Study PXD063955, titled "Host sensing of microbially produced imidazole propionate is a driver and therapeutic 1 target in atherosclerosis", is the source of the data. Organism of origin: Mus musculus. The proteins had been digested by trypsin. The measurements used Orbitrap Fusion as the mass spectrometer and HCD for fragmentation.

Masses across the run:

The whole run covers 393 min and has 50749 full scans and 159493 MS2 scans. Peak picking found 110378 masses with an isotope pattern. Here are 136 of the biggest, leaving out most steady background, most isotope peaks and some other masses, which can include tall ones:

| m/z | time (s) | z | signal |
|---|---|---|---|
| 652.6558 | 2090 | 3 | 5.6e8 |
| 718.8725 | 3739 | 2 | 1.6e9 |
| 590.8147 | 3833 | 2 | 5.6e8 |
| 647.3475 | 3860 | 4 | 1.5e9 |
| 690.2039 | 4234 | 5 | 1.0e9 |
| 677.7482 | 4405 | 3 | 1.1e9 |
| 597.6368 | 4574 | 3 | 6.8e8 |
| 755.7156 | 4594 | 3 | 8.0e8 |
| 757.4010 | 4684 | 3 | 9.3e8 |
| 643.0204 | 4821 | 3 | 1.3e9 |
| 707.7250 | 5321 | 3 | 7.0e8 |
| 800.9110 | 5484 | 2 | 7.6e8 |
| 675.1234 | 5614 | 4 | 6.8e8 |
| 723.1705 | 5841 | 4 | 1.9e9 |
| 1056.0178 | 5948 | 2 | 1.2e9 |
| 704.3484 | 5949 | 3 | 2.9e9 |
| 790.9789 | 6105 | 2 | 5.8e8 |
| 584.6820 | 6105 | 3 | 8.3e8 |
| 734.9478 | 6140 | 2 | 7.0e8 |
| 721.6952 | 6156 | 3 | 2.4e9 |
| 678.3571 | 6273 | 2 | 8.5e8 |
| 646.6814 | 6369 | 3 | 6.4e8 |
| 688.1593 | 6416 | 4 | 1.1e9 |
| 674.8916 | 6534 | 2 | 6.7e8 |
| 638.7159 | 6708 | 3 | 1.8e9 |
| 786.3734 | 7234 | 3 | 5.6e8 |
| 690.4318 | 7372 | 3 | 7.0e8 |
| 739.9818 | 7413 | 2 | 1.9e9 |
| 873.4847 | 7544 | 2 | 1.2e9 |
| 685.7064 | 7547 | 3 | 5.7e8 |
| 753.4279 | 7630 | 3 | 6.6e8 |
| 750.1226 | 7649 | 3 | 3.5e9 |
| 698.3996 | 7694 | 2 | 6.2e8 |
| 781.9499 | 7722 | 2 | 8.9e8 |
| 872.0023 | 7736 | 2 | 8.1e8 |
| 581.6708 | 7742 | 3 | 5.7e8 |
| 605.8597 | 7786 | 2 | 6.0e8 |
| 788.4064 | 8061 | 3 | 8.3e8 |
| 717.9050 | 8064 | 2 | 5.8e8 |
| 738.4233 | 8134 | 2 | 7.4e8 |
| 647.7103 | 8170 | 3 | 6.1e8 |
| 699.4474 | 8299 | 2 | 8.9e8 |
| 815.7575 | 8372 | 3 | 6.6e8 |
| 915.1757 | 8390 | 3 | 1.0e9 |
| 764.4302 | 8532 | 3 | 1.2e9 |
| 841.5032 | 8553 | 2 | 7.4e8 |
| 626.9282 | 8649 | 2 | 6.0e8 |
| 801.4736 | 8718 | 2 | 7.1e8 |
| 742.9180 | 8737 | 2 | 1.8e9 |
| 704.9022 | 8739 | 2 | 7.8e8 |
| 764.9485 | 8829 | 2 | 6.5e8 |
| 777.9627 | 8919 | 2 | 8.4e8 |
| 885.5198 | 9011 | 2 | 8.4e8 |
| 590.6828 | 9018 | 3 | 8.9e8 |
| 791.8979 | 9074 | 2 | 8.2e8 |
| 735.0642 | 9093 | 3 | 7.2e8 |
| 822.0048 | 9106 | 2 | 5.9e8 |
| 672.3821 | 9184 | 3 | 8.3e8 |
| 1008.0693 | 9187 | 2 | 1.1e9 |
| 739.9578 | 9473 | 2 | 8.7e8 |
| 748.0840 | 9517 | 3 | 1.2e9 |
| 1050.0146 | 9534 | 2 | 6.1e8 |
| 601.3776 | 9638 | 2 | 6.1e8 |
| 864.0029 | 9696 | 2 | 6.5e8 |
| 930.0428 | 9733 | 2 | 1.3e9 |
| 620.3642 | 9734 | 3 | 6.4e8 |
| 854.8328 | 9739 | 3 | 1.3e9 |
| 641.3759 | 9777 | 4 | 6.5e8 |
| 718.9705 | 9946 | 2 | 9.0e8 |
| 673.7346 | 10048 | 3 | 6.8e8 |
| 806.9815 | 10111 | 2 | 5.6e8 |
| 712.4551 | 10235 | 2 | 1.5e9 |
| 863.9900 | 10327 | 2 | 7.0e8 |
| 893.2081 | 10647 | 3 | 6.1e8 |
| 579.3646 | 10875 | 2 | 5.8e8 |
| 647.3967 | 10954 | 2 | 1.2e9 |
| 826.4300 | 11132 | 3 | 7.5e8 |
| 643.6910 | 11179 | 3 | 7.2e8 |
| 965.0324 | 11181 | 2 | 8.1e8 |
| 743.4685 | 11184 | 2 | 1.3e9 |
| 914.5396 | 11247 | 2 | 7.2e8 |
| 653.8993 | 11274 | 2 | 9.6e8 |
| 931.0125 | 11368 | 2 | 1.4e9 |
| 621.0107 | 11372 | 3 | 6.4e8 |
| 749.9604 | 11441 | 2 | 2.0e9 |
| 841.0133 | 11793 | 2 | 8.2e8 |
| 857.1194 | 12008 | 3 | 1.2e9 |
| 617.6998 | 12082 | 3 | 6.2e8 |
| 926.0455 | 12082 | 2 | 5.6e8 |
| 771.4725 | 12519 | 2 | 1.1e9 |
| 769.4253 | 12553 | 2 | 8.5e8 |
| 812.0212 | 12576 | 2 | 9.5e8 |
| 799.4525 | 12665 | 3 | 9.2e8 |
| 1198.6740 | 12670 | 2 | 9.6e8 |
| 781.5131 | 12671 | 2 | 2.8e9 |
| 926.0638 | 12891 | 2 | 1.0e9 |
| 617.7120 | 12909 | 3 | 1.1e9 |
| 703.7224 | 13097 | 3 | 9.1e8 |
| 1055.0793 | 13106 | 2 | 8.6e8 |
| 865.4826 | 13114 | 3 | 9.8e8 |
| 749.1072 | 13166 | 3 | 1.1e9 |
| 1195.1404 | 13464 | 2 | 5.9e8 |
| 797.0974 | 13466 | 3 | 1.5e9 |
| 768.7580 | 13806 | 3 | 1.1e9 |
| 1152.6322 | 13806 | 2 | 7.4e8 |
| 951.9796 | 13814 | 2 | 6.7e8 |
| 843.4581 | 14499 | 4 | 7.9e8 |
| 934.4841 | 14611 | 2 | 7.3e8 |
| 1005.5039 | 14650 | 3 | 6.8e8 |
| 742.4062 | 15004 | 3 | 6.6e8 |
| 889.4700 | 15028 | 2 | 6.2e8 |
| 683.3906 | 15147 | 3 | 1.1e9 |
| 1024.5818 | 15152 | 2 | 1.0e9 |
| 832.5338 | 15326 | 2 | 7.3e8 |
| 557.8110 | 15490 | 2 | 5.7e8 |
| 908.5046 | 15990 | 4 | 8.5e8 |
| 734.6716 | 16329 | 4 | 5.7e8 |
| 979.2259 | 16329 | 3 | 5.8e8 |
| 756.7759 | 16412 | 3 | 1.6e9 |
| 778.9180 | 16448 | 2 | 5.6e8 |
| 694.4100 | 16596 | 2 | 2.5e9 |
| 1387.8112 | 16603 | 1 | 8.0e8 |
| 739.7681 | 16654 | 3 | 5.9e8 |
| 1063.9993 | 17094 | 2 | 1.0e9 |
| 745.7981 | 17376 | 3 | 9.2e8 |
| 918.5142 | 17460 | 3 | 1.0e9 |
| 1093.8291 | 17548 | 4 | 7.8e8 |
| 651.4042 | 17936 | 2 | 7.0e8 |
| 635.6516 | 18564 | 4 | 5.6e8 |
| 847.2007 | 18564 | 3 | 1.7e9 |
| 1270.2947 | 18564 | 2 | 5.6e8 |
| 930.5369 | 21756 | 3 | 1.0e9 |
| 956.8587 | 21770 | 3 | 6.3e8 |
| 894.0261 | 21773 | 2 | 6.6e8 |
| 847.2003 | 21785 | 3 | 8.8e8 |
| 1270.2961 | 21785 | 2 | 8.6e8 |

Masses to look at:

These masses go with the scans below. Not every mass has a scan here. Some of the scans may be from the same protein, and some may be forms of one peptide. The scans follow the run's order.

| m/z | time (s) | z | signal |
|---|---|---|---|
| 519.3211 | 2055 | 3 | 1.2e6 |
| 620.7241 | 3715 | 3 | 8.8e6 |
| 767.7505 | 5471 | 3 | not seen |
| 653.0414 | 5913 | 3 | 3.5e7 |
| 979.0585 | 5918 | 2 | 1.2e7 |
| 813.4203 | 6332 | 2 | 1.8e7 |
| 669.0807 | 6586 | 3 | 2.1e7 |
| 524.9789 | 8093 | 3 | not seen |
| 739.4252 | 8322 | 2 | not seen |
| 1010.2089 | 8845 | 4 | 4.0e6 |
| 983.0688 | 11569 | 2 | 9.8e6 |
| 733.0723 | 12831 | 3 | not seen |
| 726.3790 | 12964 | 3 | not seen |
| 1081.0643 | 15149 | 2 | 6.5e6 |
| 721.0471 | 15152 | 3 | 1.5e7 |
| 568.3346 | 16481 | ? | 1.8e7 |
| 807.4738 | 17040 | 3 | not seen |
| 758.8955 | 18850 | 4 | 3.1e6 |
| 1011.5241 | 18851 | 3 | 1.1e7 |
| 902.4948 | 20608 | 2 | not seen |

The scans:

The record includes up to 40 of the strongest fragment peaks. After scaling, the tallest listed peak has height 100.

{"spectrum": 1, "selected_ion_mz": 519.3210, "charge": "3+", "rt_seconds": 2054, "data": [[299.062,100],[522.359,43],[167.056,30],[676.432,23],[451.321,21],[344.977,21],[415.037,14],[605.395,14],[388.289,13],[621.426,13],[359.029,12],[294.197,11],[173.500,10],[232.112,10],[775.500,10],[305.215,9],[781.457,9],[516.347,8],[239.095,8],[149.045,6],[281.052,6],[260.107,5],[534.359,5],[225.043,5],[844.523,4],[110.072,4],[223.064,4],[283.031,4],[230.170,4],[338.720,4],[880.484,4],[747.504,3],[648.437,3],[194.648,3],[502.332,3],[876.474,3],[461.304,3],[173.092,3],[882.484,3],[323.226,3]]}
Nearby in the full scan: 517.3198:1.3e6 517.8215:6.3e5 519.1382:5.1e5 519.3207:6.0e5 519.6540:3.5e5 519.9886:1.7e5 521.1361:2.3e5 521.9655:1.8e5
Matches: {"K[TMTpro]TAAVC[Carbamidomethyl]VAK[TMTpro]": 0.90, "[TMTpro]-KTAAVC[Carbamidomethyl]VAK[TMTpro]": 0.05}
From: AP-2 complex subunit beta (Ap2b1, Q9DBG3) (or a close relative)
Annotation for the first candidate:
m/z 294.20: b3-H2O^2
m/z 305.22: whole tag
m/z 338.72: b4^2
m/z 451.32: y1
m/z 516.35: b2-H2O
m/z 522.36: y2
m/z 534.36: b2
m/z 605.40: b3
m/z 621.43: y3
m/z 648.44: a4
m/z 676.43: b4
m/z 747.50: a5
m/z 775.50: b5
m/z 781.46: y4

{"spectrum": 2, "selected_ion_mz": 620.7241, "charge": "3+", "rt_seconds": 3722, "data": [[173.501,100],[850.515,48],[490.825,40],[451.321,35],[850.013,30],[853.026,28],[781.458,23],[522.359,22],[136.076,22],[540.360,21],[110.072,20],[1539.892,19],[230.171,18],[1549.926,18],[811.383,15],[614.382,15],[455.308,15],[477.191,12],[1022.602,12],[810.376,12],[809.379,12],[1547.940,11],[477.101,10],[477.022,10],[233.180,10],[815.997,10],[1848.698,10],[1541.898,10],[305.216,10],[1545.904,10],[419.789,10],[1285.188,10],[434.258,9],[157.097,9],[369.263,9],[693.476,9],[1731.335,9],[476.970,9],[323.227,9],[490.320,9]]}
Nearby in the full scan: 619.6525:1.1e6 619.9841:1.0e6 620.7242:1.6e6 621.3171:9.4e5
Relative to scan 1, the neutral mass is about 304.21 Da heavier. Recurring here: that scan's y1, y2 and y4. Moved by the same mass, divided by the ion's charge: that scan's b4^2 to 490.83.
Matches: {"[TMTpro]-K[TMTpro]TAAVC[Carbamidomethyl]VAK[TMTpro]": 0.99}
From: AP-2 complex subunit beta (Ap2b1, Q9DBG3) (or a close relative)
Annotation:
m/z 305.22: whole tag
m/z 369.26: b1^2
m/z 419.79: b2^2
m/z 451.32: y1
m/z 455.31: b3^2
m/z 490.83: b4^2
m/z 522.36: y2
m/z 540.36: b5^2
m/z 781.46: y4
m/z 1022.60: y7

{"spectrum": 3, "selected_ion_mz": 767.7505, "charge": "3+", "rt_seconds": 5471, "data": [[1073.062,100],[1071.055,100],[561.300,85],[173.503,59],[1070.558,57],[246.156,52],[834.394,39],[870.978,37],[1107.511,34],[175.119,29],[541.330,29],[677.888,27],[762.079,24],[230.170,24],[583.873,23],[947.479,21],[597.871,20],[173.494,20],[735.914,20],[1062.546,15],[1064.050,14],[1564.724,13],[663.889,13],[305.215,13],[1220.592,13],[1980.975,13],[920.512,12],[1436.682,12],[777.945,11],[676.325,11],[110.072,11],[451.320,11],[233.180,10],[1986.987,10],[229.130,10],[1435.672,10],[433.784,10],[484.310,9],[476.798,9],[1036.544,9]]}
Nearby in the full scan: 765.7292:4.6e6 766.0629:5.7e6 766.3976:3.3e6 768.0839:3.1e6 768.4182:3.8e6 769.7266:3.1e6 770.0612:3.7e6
Matches: {"[TMTpro]-K[TMTpro]ETNLC[Carbamidomethyl]LSADVSEAR": 0.99}
From: Uridine 5'-monophosphate synthase (Umps, P13439)
Annotation:
m/z 175.12: y1
m/z 229.13: y2-NH3
m/z 246.16: y2
m/z 305.22: whole tag
m/z 433.78: b2^2
m/z 484.31: b3^2
m/z 541.33: b4^2
m/z 561.30: y5
m/z 597.87: b5^2
m/z 676.33: y6
m/z 677.89: b6^2
m/z 762.08: precursor-NH3^3
m/z 777.95: b8^2
m/z 834.39: y8
m/z 870.98: b10^2
m/z 920.51: b11^2
m/z 947.48: y9
m/z 1107.51: y10
m/z 1220.59: y11
m/z 1435.67: y13
m/z 1436.68: y13 isotope
m/z 1564.72: y14

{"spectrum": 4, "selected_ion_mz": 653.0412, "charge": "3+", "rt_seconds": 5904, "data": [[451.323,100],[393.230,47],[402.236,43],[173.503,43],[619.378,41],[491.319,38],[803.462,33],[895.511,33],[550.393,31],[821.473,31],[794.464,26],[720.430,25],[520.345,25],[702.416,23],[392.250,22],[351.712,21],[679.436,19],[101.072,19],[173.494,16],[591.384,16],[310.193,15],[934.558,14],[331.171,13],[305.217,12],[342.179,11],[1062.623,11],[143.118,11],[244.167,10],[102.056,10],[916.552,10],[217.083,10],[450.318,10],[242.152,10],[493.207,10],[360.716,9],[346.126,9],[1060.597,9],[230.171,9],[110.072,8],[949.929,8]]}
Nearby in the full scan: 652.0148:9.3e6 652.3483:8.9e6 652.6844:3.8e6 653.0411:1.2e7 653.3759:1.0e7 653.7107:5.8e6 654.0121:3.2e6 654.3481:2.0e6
Matches: {"[TMTpro]-SVQTTLQTDEVK[TMTpro]": 0.99}
From: Erlin-2 (Erlin2, Q8BFZ9) (or a close relative)
Annotation:
m/z 101.07: imm Q
m/z 102.06: imm E
m/z 217.08: TD internal
m/z 242.15: LQ internal
m/z 305.22: whole tag
m/z 346.13: TDE internal
m/z 392.25: b1
m/z 451.32: y1
m/z 491.32: b2
m/z 550.39: y2
m/z 591.38: a3
m/z 619.38: b3
m/z 679.44: y3
m/z 702.42: b4-H2O
m/z 720.43: b4
m/z 794.46: y4
m/z 803.46: b5-H2O
m/z 821.47: b5
m/z 895.51: y5
m/z 916.55: b6-H2O
m/z 934.56: b6
m/z 1062.62: b7

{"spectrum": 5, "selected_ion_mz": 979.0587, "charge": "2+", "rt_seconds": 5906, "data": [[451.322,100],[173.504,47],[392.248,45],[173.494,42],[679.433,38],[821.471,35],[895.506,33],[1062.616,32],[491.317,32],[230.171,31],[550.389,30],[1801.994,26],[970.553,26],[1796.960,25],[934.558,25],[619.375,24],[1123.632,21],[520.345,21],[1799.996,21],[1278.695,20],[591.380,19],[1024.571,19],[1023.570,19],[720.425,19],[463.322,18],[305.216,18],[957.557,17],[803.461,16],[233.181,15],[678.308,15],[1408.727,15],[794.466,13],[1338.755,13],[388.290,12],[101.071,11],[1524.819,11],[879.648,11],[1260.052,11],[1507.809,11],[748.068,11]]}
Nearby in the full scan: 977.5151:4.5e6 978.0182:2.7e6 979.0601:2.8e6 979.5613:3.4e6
Same neutral mass as scan 4, at another charge and at about the same time. The peaks in common include that scan's b5, b6, b7, y1, y2, y3, y4 and y5.
Matches: {"[TMTpro]-SVQTTLQTDEVK[TMTpro]": 0.99}
From: Erlin-2 (Erlin2, Q8BFZ9) (or a close relative)
Annotation:
m/z 101.07: imm Q
m/z 305.22: whole tag
m/z 392.25: b1
m/z 451.32: y1
m/z 463.32: a2
m/z 491.32: b2
m/z 550.39: y2
m/z 591.38: a3
m/z 619.38: b3
m/z 679.43: y3
m/z 720.43: b4
m/z 794.47: y4
m/z 803.46: b5-H2O
m/z 821.47: b5
m/z 895.51: y5
m/z 934.56: b6
m/z 970.55: precursor-NH3^2
m/z 1023.57: y6
m/z 1024.57: y6 isotope
m/z 1062.62: b7
m/z 1278.70: b9
m/z 1338.76: y9

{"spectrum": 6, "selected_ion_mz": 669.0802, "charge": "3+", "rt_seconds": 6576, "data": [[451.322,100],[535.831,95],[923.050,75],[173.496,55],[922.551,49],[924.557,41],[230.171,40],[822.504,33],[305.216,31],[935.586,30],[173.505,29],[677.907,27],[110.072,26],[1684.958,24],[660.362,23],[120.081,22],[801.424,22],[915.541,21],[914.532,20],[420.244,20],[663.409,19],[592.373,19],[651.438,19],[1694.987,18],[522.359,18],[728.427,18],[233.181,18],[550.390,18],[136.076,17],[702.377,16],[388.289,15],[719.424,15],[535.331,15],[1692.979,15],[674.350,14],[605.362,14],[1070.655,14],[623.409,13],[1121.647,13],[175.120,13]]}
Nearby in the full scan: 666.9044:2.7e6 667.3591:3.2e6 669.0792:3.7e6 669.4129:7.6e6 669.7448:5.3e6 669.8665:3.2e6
Matches: {"[TMTpro]-K[TMTpro]FADIGNTVK[TMTpro]": 0.99}
From: Uridine 5'-monophosphate synthase (Umps, P13439)
Annotation:
m/z 120.08: imm F
m/z 305.22: whole tag
m/z 451.32: y1
m/z 535.83: b4^2
m/z 550.39: y2
m/z 592.37: b5^2
m/z 651.44: y3
m/z 663.41: precursor-NH3^3
m/z 677.91: b7^2
m/z 719.42: b8-H2O^2
m/z 728.43: b8^2
m/z 822.50: y5
m/z 935.59: y6
m/z 1070.66: b4
m/z 1121.65: y8

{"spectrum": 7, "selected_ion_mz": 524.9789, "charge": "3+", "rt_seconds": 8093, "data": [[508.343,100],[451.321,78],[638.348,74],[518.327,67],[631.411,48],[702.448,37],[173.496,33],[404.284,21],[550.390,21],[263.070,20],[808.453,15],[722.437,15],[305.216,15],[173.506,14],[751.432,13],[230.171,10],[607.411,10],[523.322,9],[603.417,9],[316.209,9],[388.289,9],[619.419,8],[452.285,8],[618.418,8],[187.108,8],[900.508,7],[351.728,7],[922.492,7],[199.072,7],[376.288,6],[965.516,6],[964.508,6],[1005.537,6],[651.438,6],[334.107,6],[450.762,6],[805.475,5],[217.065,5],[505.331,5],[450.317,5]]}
Relative to scan 6, the neutral mass is about 432.30 Da lighter. The peaks in common include that scan's y1, y2 and y3. Shifted by that mass: scan 6's b4 to 638.35 (b3 here).
Matches: {"[TMTpro]-FADIGNTVK[TMTpro]": 0.99}
From: Uridine 5'-monophosphate synthase (Umps, P13439)
Annotation:
m/z 305.22: whole tag
m/z 451.32: y1
m/z 452.29: b1
m/z 523.32: b2
m/z 550.39: y2
m/z 638.35: b3
m/z 651.44: y3
m/z 751.43: b4
m/z 805.48: y5-NH3
m/z 808.45: b5
m/z 922.49: b6
m/z 1005.54: b7-H2O
Further peaks fit a co-eluting peptide: [TMTpro]-VNLAM[Oxidation]DVGK[TMTpro] (3+), giving y2 508.34, b2 518.33, y3 607.41, b3 631.41, b4 702.45, y4 722.44, b6 964.51

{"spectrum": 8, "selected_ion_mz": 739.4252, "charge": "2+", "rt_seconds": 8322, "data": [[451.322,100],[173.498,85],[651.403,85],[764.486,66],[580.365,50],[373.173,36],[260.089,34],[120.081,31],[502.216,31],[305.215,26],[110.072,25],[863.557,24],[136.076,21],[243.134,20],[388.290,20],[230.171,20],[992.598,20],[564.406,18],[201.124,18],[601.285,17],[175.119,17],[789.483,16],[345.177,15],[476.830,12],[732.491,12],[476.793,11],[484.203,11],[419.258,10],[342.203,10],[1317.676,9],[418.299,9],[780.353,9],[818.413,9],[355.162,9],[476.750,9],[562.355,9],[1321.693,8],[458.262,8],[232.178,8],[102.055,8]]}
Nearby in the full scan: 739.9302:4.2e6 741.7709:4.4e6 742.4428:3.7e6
Matches: {"ISGDLEVLAEK[TMTpro]": 0.99}
From: Acidic leucine-rich nuclear phosphoprotein 32 family member A (Anp32a, O35381) (or a close relative)
Annotation:
m/z 102.06: imm E
m/z 201.12: b2
m/z 243.13: LE internal
m/z 260.09: SGD internal
m/z 305.22: whole tag
m/z 342.20: LEV internal
m/z 345.18: a4
m/z 355.16: b4-H2O
m/z 373.17: b4
m/z 451.32: y1
m/z 562.36: y2-H2O
m/z 580.37: y2
m/z 651.40: y3
m/z 764.49: y4
m/z 863.56: y5
m/z 992.60: y6

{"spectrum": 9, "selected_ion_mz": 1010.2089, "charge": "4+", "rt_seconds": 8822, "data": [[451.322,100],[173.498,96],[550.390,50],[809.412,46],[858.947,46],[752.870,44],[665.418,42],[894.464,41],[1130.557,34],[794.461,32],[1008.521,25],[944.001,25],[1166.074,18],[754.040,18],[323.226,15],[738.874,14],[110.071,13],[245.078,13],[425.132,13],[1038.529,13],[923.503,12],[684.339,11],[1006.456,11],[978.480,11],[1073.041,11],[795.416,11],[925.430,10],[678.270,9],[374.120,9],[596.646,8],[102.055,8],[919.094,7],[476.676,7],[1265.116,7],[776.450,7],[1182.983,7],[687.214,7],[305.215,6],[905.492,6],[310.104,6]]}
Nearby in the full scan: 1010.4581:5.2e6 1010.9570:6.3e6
Matches: unidentified

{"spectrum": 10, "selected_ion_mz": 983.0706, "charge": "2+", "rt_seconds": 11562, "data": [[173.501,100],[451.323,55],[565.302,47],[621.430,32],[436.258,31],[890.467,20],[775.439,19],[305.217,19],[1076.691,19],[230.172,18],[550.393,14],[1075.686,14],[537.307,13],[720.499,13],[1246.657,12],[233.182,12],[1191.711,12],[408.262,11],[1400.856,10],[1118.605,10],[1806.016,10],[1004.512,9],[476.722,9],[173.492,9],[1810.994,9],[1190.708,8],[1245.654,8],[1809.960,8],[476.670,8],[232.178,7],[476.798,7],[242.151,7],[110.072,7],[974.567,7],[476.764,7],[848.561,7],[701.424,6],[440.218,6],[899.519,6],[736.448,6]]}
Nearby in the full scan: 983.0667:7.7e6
Matches: {"[TMTpro]-MEPLN[Deamidated]NLQVAVK[TMTpro]": 0.99}
From: AP-2 complex subunit beta (Ap2b1, Q9DBG3) (or a close relative)
Annotation:
m/z 242.15: LQ internal
m/z 305.22: whole tag
m/z 408.26: a1
m/z 436.26: b1
m/z 440.22: PLN[Deamidated]N internal
m/z 451.32: y1
m/z 537.31: a2
m/z 550.39: y2
m/z 565.30: b2
m/z 621.43: y3
m/z 720.50: y4
m/z 775.44: b4
m/z 848.56: y5
m/z 890.47: b5
m/z 974.57: precursor-NH3^2
m/z 1004.51: b6
m/z 1075.69: y7
m/z 1076.69: y7 isotope
m/z 1190.71: y8
m/z 1191.71: y8 isotope
m/z 1245.65: b8
m/z 1400.86: y10

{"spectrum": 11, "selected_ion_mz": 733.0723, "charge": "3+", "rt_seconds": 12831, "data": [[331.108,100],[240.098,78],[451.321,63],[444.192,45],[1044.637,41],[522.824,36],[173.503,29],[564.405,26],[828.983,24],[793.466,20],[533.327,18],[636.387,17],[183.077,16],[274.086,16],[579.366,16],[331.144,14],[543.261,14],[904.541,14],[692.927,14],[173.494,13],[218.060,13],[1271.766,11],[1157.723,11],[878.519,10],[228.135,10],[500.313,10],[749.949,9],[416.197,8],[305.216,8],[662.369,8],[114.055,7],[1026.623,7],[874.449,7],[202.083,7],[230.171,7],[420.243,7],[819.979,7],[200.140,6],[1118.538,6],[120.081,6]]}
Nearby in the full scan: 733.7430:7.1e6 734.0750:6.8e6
Matches: {"[TMTpro]-DIPN[Deamidated]ENELQFQIK[TMTpro]": 0.60}
From: AP-2 complex subunit beta (Ap2b1, Q9DBG3), if the peptide is right
Annotation:
m/z 120.08: imm F
m/z 305.22: whole tag
m/z 420.24: b1
m/z 451.32: y1
m/z 533.33: b2
m/z 564.41: y2
m/z 874.45: b5

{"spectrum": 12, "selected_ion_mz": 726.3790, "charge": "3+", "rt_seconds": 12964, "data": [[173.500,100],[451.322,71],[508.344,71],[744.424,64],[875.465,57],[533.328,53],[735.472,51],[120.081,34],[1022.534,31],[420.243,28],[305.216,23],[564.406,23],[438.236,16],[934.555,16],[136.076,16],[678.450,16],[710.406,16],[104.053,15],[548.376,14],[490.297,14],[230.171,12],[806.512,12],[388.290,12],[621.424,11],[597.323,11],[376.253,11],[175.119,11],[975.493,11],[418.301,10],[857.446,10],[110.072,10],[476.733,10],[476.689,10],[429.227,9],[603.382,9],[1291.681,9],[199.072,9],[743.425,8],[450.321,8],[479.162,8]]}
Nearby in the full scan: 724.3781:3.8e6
Matches: {"[TMTpro]-DIPNMFM[Oxidation]DSAGGLGK[TMTpro]": 0.99}
From: Erlin-2 (Erlin2, Q8BFZ9)
Annotation:
m/z 104.05: imm M
m/z 120.08: imm F
m/z 305.22: whole tag
m/z 420.24: b1
m/z 451.32: y1
m/z 508.34: y2
m/z 533.33: b2
m/z 621.42: y3
m/z 678.45: y4
m/z 735.47: y5
m/z 744.42: b4
m/z 806.51: y6
m/z 875.47: b5
m/z 1022.53: b6

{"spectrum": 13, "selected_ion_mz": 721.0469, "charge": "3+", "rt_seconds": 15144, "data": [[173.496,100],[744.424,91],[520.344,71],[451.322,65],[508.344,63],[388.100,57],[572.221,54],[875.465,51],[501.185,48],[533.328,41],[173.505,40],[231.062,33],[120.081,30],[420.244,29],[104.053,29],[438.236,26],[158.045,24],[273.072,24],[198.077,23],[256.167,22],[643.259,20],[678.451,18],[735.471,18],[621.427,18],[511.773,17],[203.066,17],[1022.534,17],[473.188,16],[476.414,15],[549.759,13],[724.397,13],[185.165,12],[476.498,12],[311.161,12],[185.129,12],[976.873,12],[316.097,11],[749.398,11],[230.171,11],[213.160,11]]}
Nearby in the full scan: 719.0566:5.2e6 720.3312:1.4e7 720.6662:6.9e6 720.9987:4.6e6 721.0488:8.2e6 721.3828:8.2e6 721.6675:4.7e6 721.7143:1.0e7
Against scan 12, this peptide measures about 16.00 Da lighter. Shared peaks include scan 12's b4, b5, b6, y1, y2, y3, y4 and y5.
Matches: {"[TMTpro]-DIPNMFMDSAGGLGK[TMTpro]": 0.99}
From: Erlin-2 (Erlin2, Q8BFZ9)
Annotation:
m/z 104.05: imm M
m/z 120.08: imm F
m/z 420.24: b1
m/z 451.32: y1
m/z 508.34: y2
m/z 533.33: b2
m/z 621.43: y3
m/z 678.45: y4
m/z 735.47: y5
m/z 744.42: b4
m/z 875.47: b5
m/z 1022.53: b6

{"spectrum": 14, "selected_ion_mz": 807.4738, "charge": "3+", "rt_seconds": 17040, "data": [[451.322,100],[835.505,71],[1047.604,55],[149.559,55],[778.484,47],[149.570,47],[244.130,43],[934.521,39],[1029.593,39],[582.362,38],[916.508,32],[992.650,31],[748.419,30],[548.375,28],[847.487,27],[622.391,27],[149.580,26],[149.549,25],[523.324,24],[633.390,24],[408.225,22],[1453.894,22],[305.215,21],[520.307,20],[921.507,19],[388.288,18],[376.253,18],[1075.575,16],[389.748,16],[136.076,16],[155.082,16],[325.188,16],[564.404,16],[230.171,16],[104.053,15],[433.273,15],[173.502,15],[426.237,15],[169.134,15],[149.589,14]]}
Matches: {"[TMTpro]-QSIDVSLPLNTLGPVMK[TMTpro]": 0.99}
From: AP-2 complex subunit beta (Ap2b1, Q9DBG3)
Annotation:
m/z 104.05: imm M
m/z 155.08: GP internal
m/z 305.22: whole tag
m/z 325.19: PLN internal
m/z 389.75: y4^2
m/z 426.24: PLNT internal
m/z 433.27: b1
m/z 451.32: y1
m/z 520.31: b2
m/z 582.36: y2
m/z 633.39: b3
m/z 748.42: b4
m/z 778.48: y4
m/z 835.51: y5
m/z 847.49: b5
m/z 916.51: b6-H2O
m/z 934.52: b6
m/z 1029.59: b7-H2O
m/z 1047.60: b7

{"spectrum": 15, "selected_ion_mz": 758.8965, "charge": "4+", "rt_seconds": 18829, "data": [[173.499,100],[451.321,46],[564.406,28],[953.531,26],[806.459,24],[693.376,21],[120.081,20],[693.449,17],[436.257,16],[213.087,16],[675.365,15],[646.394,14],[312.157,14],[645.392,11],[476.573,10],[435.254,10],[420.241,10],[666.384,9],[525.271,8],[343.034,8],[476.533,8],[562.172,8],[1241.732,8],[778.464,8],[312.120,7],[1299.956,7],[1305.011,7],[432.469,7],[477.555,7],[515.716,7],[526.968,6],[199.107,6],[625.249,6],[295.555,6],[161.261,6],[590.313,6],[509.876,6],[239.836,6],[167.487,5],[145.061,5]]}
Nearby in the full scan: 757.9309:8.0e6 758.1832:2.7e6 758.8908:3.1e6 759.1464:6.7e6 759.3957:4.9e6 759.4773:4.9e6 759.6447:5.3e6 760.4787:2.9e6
Matches: {"[TMTpro]-DVSSLFPDVVNC[Carbamidomethyl]MQTDNLELK[TMTpro]": 0.90}
From: AP-2 complex subunit beta (Ap2b1, Q9DBG3)
Annotation:
m/z 120.08: imm F
m/z 312.16: PDV internal
m/z 420.24: b1
m/z 451.32: y1
m/z 525.27: PDVVN internal
m/z 564.41: y2
m/z 675.37: b4-H2O
m/z 693.38: b4
m/z 693.45: y3
m/z 778.46: a5
m/z 806.46: b5
m/z 953.53: b6

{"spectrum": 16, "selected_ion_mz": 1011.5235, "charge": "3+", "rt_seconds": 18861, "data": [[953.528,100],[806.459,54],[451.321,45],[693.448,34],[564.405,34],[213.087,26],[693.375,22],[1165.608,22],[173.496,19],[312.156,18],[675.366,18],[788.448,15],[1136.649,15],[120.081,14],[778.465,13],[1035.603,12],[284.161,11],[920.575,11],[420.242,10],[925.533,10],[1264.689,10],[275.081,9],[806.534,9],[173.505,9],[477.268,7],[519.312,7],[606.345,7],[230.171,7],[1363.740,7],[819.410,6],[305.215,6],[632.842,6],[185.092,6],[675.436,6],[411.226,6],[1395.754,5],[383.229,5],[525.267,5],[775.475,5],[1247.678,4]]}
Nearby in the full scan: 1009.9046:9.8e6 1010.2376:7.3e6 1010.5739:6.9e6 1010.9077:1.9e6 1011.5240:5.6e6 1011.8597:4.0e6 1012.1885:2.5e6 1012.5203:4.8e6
The same neutral mass as scan 15, in a different charge state. Shared peaks include scan 15's b1, b4, b5, b6, y1, y2 and y3.
Matches: {"[TMTpro]-DVSSLFPDVVNC[Carbamidomethyl]MQTDNLELK[TMTpro]": 0.99}
From: AP-2 complex subunit beta (Ap2b1, Q9DBG3)
Annotation:
m/z 120.08: imm F
m/z 185.09: PD-CO internal
m/z 213.09: PD internal
m/z 275.08: NC[Carbamidomethyl] internal
m/z 305.22: whole tag
m/z 312.16: PDV internal
m/z 411.23: PDVV internal
m/z 420.24: b1
m/z 451.32: y1
m/z 519.31: b2
m/z 525.27: PDVVN internal
m/z 564.41: y2
m/z 606.35: b3
m/z 675.37: b4-H2O
m/z 675.44: y3-H2O
m/z 693.38: b4
m/z 693.45: y3
m/z 778.47: a5
m/z 788.45: b5-H2O
m/z 806.46: b5
m/z 806.53: y4
m/z 920.58: y5
m/z 925.53: a6
m/z 953.53: b6
m/z 1035.60: y6
m/z 1136.65: y7
m/z 1165.61: b8
m/z 1247.68: y8-NH3
m/z 1363.74: b10
m/z 1395.75: y9

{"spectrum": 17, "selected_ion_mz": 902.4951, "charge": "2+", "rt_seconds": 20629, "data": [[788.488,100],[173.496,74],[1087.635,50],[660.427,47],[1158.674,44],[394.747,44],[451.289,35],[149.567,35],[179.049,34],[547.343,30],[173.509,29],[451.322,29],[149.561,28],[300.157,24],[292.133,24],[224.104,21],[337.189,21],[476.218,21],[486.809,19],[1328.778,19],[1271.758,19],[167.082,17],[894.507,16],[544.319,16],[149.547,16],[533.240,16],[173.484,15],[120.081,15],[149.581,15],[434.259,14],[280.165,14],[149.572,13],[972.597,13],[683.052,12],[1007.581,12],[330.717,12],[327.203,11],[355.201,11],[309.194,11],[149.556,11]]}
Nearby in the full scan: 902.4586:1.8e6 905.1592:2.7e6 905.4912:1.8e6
Matches: {"[TMTpro]-ELLQLADALGPSIC[Carbamidomethyl]": 0.99}
From: Uridine 5'-monophosphate synthase (Umps, P13439)
Annotation:
m/z 179.05: y1
m/z 292.13: y2
m/z 300.16: LAD internal
m/z 355.20: LGPS internal
m/z 434.26: b1
m/z 476.22: y4
m/z 533.24: y5
m/z 547.34: b2
m/z 660.43: b3
m/z 788.49: b4
m/z 1087.64: b7
m/z 1158.67: b8
m/z 1271.76: b9
m/z 1328.78: b10

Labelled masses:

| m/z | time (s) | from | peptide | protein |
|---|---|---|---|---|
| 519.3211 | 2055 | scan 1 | K[TMTpro]TAAVC[Carbamidomethyl]VAK[TMTpro] (site uncertain) | Ap2b1 (or a close relative) |
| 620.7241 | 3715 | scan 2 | [TMTpro]-K[TMTpro]TAAVC[Carbamidomethyl]VAK[TMTpro] | Ap2b1 (or a close relative) |
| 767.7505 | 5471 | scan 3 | [TMTpro]-K[TMTpro]ETNLC[Carbamidomethyl]LSADVSEAR | Umps |
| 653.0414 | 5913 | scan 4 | [TMTpro]-SVQTTLQTDEVK[TMTpro] | Erlin2 (or a close relative) |
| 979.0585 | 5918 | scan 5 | [TMTpro]-SVQTTLQTDEVK[TMTpro] | Erlin2 (or a close relative) |
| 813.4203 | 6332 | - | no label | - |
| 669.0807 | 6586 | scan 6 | [TMTpro]-K[TMTpro]FADIGNTVK[TMTpro] | Umps |
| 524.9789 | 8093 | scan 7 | [TMTpro]-FADIGNTVK[TMTpro] | Umps |
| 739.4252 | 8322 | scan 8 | ISGDLEVLAEK[TMTpro] | Anp32a (or a close relative) |
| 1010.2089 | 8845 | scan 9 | no label | - |
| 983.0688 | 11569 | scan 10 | [TMTpro]-MEPLN[Deamidated]NLQVAVK[TMTpro] | Ap2b1 (or a close relative) |
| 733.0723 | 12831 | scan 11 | [TMTpro]-DIPN[Deamidated]ENELQFQIK[TMTpro] (uncertain) | Ap2b1, if the peptide is right |
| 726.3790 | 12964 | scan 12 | [TMTpro]-DIPNMFM[Oxidation]DSAGGLGK[TMTpro] | Erlin2 |
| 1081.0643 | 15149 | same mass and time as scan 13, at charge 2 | [TMTpro]-DIPNMFMDSAGGLGK[TMTpro] | Erlin2 |
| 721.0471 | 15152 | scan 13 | [TMTpro]-DIPNMFMDSAGGLGK[TMTpro] | Erlin2 |
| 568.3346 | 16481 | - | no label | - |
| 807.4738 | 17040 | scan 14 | [TMTpro]-QSIDVSLPLNTLGPVMK[TMTpro] | Ap2b1 |
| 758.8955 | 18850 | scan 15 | [TMTpro]-DVSSLFPDVVNC[Carbamidomethyl]MQTDNLELK[TMTpro] | Ap2b1 |
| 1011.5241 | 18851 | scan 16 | [TMTpro]-DVSSLFPDVVNC[Carbamidomethyl]MQTDNLELK[TMTpro] | Ap2b1 |
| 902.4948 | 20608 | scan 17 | [TMTpro]-ELLQLADALGPSIC[Carbamidomethyl] | Umps |

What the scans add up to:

- Scans 1, 2, 10, 14, 15 and 16: 4 peptides of AP-2 complex subunit beta (Ap2b1, Q9DBG3). These scans cover residues 46-66, 139-147 and 780-808 of its 937 residues. 2 of the peptides could also come from a close relative. Scan 11 may belong here too.
- Scans 3, 6, 7 and 17: 4 peptides of Uridine 5'-monophosphate synthase (Umps, P13439). These scans cover residues 250-278 and 314-323 of its 481 residues.
- Scans 4, 5, 12 and 13: 2 peptides of Erlin-2 (Erlin2, Q8BFZ9). These scans cover residues 61-72 and 300-314 of its 340 residues. 1 of the peptides could also come from a close relative.